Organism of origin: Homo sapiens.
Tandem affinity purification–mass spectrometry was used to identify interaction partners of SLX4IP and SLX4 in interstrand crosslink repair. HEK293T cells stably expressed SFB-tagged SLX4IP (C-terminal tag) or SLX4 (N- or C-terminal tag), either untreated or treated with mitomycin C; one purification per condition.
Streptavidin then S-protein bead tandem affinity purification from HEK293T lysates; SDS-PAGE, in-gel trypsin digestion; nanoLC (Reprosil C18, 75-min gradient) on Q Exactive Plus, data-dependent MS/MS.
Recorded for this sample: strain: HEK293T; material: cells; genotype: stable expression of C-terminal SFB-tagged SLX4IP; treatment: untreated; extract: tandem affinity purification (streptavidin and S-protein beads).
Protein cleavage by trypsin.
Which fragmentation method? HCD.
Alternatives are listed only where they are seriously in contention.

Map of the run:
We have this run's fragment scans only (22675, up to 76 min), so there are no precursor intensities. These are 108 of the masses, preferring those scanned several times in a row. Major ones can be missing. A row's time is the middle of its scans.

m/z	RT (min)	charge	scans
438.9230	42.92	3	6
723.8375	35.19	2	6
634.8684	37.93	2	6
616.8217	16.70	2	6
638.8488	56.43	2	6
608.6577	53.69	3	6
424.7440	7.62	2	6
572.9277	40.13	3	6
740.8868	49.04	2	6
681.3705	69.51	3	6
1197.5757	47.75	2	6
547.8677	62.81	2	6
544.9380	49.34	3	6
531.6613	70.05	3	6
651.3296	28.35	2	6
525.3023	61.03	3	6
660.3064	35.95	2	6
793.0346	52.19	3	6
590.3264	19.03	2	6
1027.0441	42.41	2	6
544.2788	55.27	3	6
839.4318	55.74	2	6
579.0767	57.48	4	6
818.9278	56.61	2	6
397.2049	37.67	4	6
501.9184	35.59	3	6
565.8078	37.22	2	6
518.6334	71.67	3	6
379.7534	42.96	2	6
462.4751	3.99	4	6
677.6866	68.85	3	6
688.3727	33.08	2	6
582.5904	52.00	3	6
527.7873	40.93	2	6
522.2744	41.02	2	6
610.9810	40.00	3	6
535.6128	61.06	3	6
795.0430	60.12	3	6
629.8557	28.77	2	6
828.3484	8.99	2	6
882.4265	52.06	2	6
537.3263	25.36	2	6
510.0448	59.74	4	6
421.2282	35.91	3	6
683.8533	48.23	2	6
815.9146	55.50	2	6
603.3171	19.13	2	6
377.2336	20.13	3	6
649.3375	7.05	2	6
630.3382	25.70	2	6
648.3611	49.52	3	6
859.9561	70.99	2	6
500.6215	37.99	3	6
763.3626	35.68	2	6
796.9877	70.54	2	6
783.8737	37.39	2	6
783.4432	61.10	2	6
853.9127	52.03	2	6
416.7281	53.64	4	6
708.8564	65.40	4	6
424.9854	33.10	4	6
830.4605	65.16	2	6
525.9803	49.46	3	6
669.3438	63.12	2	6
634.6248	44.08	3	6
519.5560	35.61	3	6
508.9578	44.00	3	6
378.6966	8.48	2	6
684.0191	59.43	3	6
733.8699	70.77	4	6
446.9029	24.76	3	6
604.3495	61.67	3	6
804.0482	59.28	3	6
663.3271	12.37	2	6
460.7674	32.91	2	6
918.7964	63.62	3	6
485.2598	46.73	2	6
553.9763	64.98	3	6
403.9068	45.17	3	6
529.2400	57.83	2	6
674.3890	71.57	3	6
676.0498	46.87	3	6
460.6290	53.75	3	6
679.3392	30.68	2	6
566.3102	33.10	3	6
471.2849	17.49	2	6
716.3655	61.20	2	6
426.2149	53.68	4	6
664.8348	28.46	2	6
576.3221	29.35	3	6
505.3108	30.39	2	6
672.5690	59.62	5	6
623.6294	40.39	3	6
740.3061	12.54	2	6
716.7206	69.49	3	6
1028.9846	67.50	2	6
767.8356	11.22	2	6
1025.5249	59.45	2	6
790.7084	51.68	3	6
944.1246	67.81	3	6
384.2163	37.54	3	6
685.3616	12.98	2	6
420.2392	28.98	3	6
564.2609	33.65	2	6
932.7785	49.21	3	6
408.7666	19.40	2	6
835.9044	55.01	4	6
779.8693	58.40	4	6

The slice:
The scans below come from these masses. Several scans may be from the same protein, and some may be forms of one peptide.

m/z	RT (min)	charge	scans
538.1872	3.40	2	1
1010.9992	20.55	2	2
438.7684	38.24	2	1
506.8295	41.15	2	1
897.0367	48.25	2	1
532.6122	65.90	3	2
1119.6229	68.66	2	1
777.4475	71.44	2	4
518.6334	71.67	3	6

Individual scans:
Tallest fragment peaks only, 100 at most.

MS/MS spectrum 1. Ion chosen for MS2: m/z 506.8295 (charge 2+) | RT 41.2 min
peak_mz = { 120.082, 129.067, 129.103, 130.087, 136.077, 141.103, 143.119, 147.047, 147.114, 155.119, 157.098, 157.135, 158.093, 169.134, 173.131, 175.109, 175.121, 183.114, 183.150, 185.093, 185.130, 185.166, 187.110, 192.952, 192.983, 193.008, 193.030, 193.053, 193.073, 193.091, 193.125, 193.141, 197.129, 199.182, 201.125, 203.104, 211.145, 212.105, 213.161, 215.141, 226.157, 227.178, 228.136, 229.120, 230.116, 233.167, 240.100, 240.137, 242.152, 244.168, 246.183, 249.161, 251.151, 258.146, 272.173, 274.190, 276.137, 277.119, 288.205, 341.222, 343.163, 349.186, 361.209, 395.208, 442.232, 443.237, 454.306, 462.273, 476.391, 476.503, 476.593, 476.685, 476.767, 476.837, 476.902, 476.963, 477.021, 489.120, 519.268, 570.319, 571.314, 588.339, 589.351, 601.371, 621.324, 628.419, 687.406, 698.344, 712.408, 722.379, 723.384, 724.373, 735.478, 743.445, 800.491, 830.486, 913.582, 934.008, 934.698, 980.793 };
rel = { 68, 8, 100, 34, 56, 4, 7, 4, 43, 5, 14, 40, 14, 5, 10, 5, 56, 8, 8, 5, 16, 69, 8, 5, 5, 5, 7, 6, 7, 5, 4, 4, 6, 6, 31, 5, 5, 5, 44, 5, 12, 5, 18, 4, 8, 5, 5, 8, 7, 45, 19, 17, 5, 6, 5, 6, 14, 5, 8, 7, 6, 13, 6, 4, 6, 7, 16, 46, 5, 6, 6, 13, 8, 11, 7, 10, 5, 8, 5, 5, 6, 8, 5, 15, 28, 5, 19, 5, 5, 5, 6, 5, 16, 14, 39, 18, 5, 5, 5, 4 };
Fragment assignments: y1 +K at 147.114; y2 +V at 246.183; y3 +D at 361.209; y5 +QV at 588.339; y6 +V at 687.406; y7 +L at 800.491; y8 +L at 913.582; b2 +VL at 213.161; y1-H2O at 129.103; y1-NH3 at 130.087; y5-NH3 at 571.314; a2 at 185.166; internal LVQ at 341.222; internal QVD at 343.163; internal VQVD at 442.232; internal LLVQ at 454.306
First choice: VLLVQVDVK
Estimated probability: 0.99
From: DNA excision repair protein ERCC-1 (ERCC1, P07992)

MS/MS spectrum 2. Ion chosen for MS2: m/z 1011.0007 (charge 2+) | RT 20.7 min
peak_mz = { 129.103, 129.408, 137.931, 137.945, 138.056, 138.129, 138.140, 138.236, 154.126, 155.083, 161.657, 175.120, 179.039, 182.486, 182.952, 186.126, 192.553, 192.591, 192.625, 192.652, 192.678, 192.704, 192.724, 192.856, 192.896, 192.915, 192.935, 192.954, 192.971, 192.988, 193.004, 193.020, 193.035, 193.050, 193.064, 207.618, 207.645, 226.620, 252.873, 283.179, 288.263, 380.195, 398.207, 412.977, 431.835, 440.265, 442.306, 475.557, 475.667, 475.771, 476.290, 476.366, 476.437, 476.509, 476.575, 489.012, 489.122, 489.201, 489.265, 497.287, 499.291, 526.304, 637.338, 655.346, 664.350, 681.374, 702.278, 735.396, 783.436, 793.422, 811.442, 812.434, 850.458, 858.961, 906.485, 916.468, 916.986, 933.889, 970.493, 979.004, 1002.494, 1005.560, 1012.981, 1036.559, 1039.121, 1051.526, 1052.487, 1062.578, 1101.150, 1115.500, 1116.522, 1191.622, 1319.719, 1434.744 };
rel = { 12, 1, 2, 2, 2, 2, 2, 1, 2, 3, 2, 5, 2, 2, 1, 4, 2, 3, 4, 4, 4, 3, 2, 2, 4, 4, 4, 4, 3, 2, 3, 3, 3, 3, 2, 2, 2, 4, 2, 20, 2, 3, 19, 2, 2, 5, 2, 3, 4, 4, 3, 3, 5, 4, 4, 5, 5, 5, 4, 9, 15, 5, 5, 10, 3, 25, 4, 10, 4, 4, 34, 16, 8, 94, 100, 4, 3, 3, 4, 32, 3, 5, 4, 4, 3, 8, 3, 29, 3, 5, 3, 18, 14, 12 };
Fragment assignments: y1 +R at 175.120; y4 +PPA at 440.265; y5 +G at 497.287; y7 +PS at 681.374; y9 +PQ at 906.485; y10 +V at 1005.560; y11 +G at 1062.578; y12 +E at 1191.622; y13 +K at 1319.719; y14 +D at 1434.744; y17^2+ +PGK at 858.961; y18^2+ +D at 916.468; b6 at 702.278; y7-NH3 at 664.350; precursor-CH4SO^2+ at 979.004; precursor-NH3^2+ at 1002.494; internal PG at 155.083; internal GK at 186.126; internal PGK at 283.179; internal DPGK at 398.207; internal PGKDK at 526.304; internal PGKDKE at 655.346
First choice: (+42.01)-M(+15.99)DPGKDKEGVPQPSGPPAR
Estimated probability: 0.99
From: DNA excision repair protein ERCC-1 (ERCC1, P07992)

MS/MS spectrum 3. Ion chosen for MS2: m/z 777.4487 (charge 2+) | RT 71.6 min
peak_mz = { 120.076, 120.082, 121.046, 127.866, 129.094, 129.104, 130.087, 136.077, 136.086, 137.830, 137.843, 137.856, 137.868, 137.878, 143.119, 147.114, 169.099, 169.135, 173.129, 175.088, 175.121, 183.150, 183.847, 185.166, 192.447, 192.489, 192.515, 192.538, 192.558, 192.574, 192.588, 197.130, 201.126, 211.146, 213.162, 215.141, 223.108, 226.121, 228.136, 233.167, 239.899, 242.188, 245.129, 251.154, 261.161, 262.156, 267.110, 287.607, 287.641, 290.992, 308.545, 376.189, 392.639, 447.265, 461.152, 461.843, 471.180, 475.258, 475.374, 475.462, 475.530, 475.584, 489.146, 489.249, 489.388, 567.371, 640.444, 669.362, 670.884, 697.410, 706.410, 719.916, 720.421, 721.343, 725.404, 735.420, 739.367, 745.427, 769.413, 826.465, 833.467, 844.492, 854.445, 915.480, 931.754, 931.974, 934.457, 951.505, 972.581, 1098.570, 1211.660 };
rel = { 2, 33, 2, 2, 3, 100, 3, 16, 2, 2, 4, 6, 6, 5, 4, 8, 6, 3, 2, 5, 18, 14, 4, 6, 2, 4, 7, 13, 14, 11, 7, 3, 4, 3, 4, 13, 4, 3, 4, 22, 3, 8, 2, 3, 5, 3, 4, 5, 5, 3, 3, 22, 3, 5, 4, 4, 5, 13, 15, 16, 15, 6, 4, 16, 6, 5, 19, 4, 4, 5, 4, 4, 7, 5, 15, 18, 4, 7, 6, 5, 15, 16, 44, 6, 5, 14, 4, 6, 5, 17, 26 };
Fragment assignments: y2 +VP at 215.141; b2 +LF at 261.161; b3 +D at 376.189; b4 +V at 475.258; b6 +LH at 725.404; b7 +E at 854.445; b8 +P at 951.505; b9 +F at 1098.570; b10 +L at 1211.660; b12^2+ +KV at 719.916; y2-H2O at 197.130; a2 at 233.167; a4 at 447.265; a6 at 697.410; imm(F) at 120.082
First choice: LFDVLHEPFLKVP
Estimated probability: 0.99
From: DNA excision repair protein ERCC-1 (ERCC1, P07992)

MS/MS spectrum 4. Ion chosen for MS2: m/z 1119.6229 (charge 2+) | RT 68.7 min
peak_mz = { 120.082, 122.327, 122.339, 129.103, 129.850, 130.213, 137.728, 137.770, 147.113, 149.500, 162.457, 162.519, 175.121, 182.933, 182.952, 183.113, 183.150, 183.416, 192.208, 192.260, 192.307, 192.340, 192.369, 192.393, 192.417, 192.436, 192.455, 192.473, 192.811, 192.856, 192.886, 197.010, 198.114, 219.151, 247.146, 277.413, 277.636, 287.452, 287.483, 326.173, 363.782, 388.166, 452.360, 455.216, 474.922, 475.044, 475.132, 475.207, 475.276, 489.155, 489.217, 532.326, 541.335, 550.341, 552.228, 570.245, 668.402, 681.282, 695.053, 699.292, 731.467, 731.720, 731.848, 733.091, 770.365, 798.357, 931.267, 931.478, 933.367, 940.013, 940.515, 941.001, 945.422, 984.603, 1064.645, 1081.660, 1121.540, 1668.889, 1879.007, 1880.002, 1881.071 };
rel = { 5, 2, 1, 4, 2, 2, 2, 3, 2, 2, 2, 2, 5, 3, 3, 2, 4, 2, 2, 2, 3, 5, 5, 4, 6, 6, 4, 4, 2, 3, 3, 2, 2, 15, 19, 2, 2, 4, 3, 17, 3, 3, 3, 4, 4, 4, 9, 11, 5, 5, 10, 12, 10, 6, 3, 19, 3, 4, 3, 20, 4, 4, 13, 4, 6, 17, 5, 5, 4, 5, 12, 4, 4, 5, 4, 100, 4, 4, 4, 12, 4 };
Fragment assignments: y1 +R at 175.121; y4 +PLF at 532.326; y6 +AK at 731.467; y9 +PGV at 984.603; y10 +P at 1081.660; y10^2+ at 541.335; y15 at 1668.889; y17 +PL at 1879.007; y17^2+ at 940.013; b2 +FV at 247.146; y10-NH3 at 1064.645; a2 at 219.151; internal PLD at 326.173; internal PLDE at 455.216; internal PPGVAK at 550.341; internal PLDED at 570.245; internal PLDEDE at 699.292; imm(F) at 120.082
First choice: FVIPLDEDEVPPGVAKPLFR
Estimated probability: 0.90
From: DNA excision repair protein ERCC-1 (ERCC1, P07992)

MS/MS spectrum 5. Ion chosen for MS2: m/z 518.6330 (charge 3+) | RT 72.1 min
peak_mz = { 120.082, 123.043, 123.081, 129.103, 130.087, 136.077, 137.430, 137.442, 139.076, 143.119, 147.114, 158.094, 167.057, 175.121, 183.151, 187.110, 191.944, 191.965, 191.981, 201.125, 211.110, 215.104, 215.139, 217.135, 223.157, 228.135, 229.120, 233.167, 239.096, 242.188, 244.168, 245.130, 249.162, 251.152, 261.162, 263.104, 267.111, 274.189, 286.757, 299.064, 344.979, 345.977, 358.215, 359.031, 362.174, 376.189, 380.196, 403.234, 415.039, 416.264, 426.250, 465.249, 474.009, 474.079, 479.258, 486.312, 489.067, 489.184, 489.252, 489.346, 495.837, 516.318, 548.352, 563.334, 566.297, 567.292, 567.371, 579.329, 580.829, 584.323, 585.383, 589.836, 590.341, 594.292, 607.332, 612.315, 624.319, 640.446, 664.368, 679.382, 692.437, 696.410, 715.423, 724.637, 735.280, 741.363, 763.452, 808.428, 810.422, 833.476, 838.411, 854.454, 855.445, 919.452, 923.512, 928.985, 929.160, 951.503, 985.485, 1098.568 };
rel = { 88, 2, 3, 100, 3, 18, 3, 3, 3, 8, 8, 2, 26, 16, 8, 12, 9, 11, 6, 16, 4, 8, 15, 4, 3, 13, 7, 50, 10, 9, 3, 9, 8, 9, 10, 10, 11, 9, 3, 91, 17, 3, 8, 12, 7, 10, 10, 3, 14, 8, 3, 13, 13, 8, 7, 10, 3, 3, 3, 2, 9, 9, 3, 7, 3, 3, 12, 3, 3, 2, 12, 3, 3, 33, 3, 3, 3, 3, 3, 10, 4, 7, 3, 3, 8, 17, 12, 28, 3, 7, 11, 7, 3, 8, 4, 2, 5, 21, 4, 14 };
Same neutral mass as scan 3, at another charge and at about the same time. Recurring here: scan 3's b2, b3, b7, b8, b9 and y2.
Fragment assignments: y2 +VP at 215.139; b2 +LF at 261.162; b3 +D at 376.189; b7 at 854.454; b8 +P at 951.503; b9 +F at 1098.568; a2 at 233.167; imm(F) at 120.082
First choice: LFDVLHEPFLKVP
Estimated probability: 0.85
From: DNA excision repair protein ERCC-1 (ERCC1, P07992)

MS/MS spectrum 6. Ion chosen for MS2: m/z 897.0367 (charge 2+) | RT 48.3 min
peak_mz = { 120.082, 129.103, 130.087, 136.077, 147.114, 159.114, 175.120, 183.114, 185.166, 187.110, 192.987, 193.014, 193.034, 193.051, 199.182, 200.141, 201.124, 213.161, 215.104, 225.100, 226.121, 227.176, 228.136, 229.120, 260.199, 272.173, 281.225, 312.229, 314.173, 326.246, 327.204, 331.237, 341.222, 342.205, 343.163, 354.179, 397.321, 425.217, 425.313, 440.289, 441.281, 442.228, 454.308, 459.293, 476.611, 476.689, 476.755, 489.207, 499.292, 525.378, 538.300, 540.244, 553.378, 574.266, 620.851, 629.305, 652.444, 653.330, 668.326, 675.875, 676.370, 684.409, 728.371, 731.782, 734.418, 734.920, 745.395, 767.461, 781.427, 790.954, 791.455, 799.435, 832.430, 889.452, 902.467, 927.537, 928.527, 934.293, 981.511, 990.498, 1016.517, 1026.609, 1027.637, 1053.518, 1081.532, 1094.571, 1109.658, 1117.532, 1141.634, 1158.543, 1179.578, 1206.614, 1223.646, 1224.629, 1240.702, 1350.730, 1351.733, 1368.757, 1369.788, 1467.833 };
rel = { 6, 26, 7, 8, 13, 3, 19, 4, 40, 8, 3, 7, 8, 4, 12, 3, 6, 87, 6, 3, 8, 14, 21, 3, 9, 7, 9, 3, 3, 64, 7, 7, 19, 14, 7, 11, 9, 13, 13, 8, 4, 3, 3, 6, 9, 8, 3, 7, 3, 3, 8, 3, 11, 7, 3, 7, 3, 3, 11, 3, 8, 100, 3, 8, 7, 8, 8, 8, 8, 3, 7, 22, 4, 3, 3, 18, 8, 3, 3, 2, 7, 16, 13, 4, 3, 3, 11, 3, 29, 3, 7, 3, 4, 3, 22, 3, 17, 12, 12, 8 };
Against scan 1, this peptide measures about 780.41 Da heavier. The peaks in common include scan 1's b2 and y1. Moved by the same mass: scan 1's y2 to 1026.609 (y9 here), y3 to 1141.634 (y10 here), y5 to 1368.757 (y12 here), y6 to 1467.833 (y13 here).
Fragment assignments: y1 +K at 147.114; y2 +L at 260.199; y3 +A at 331.237; y4 +Q at 459.293; y6 +PQ at 684.409; y7 +D at 799.435; y8 +K at 927.537; y9 +V at 1026.609; y10 +D at 1141.634; y11 +V at 1240.702; y11^2+ at 620.851; y12 +Q at 1368.757; y13 +V at 1467.833; y13^2+ at 734.418; y14^2+ +L at 790.954; b2 +VL at 213.161; b3 +L at 326.246; b4 +V at 425.313; b5 +Q at 553.378; b6 +V at 652.444; b7 +D at 767.461; b10 +VKD at 1109.658; y1-H2O at 129.103; y1-NH3 at 130.087; y7-H2O at 781.427; y12-H2O at 1350.730; y12-NH3 at 1351.733; y12-H2O^2+ at 675.875; y12-NH3^2+ at 676.370; a2 at 185.166; a4 at 397.321; a5 at 525.378; internal VD-CO at 187.110; internal LL-CO at 199.182; internal VQ-CO at 200.141; internal VD at 215.104; internal PQ at 226.121; internal LL at 227.176; internal VQ at 228.136; internal VDV at 314.173; internal VQV at 327.204; internal LVQ at 341.222; internal QVD at 343.163; internal PQQ at 354.179; internal PQQA at 425.217; internal LVQV at 440.289; internal LLVQ at 454.308; internal PQQAL at 538.300; y13^2+ 13C at 734.920
First choice: VLLVQVDVKDPQQALK
Estimated probability: 0.99
From: DNA excision repair protein ERCC-1 (ERCC1, P07992)

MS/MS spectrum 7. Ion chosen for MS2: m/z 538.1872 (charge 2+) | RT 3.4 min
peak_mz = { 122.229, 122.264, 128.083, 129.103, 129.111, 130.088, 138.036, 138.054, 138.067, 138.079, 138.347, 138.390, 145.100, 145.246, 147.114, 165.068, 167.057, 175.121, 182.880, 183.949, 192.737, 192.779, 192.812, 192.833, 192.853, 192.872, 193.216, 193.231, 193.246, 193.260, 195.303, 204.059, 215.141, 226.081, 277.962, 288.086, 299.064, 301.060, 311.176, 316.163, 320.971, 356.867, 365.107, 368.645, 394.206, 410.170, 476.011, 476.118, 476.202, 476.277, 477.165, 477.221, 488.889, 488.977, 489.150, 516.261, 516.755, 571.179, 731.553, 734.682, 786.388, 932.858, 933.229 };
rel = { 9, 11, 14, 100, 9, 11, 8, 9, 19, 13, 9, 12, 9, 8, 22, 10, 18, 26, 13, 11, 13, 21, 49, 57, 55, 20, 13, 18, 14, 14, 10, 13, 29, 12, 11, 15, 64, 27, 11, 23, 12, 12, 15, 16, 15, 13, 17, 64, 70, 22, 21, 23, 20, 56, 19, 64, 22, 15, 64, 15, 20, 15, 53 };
Fragment assignments: none
First choice: no reliable match

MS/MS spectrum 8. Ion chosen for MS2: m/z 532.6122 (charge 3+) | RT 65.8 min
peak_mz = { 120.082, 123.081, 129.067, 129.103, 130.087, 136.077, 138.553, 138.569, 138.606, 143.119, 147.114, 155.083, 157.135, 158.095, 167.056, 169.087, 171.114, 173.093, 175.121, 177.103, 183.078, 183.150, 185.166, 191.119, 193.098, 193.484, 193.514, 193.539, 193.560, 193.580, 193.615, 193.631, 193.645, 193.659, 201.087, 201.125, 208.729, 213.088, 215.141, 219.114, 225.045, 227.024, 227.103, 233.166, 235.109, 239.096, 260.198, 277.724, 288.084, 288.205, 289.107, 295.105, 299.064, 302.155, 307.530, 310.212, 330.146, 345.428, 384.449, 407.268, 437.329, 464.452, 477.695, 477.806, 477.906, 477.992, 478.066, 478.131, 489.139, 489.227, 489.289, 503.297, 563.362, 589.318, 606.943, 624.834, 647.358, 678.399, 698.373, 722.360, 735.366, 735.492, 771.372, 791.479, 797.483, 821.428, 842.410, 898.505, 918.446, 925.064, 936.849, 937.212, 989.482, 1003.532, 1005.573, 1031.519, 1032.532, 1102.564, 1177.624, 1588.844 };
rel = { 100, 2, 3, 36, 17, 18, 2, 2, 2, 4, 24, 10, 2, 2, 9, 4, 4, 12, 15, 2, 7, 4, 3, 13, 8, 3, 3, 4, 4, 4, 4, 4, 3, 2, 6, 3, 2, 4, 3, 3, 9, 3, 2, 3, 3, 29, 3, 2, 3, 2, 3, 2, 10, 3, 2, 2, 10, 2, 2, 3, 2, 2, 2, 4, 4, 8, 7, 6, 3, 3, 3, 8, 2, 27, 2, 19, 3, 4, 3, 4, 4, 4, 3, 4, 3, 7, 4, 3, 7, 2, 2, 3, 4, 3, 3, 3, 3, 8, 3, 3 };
Fragment assignments: y1 +K at 147.114; y2 +L at 260.198; y3 +F at 407.268; y5 +RD at 678.399; y6 +I at 791.479; y8 +DV at 1005.573; y8^2+ at 503.297; y10 +GD at 1177.624; y10^2+ at 589.318; y11^2+ +A at 624.834; y12^2+ +F at 698.373; b2 +EA at 201.087; y1-H2O at 129.103; y1-NH3 at 130.087; b2-H2O at 183.078; b3-H2O at 330.146; a2 at 173.093; internal GDD at 288.084; imm(F) at 120.082
First choice: EAFAGDDVIRDFLK
Estimated probability: 0.99
From: U3 small nucleolar RNA-associated protein 14 homolog A (UTP14A, Q9BVJ6) (or a close relative)

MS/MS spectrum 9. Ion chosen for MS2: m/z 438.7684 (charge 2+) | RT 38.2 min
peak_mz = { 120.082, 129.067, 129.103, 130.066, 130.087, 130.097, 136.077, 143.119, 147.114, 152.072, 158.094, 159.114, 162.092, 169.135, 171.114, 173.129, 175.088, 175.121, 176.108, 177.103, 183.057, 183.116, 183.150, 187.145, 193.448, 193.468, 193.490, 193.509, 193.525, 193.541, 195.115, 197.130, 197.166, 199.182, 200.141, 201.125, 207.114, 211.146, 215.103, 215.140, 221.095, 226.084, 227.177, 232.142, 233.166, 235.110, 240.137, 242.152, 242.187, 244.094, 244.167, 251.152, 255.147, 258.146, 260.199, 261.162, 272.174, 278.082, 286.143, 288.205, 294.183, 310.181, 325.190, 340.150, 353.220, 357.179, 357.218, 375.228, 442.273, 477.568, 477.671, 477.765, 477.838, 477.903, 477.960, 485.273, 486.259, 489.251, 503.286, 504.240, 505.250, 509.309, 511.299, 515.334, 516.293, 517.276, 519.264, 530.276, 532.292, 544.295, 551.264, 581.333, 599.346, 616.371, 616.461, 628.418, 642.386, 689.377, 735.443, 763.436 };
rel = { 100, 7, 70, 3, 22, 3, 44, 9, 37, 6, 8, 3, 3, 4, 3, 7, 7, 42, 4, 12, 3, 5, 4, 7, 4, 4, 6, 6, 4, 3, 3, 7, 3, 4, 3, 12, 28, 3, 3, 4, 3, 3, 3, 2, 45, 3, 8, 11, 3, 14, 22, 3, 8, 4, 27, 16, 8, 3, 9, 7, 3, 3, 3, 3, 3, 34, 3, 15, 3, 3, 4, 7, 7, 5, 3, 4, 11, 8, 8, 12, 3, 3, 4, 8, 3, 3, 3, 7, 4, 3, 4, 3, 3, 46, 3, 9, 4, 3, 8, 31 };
Fragment assignments: y1 +K at 147.114; y2 +I at 260.199; y3 +D at 375.228; y4 +Q at 503.286; y5 +L at 616.371; y6 +F at 763.436; b2 +IF at 261.162; y1-H2O at 129.103; y1-NH3 at 130.087; y2-H2O at 242.187; y3-H2O at 357.218; y4-H2O at 485.273; y4-NH3 at 486.259; y5-NH3 at 599.346; a2 at 233.166; internal LQD at 357.179; imm(F) at 120.082
First choice: IFLQDIK
Estimated probability: 0.98
From: Ferritin heavy chain (FTH1, P02794)

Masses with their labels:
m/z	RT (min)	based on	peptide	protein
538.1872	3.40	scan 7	no label	-
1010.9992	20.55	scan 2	(+42.01)-M(+15.99)DPGKDKEGVPQPSGPPAR	ERCC1
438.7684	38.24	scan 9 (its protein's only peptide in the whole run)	IFLQDIK	FTH1 (rests on one peptide)
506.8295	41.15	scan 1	VLLVQVDVK	ERCC1
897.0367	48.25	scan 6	VLLVQVDVKDPQQALK	ERCC1
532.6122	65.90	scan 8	EAFAGDDVIRDFLK	UTP14A (or a close relative)
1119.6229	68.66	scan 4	FVIPLDEDEVPPGVAKPLFR	ERCC1
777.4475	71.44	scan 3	LFDVLHEPFLKVP	ERCC1
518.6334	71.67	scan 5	LFDVLHEPFLKVP	ERCC1

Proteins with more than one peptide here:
- Scans 1, 2, 3, 4, 5 and 6: 5 peptides of DNA excision repair protein ERCC-1 (ERCC1, P07992). These scans cover residues 1-19, 22-41, 168-183 and 285-297 of its 297 residues.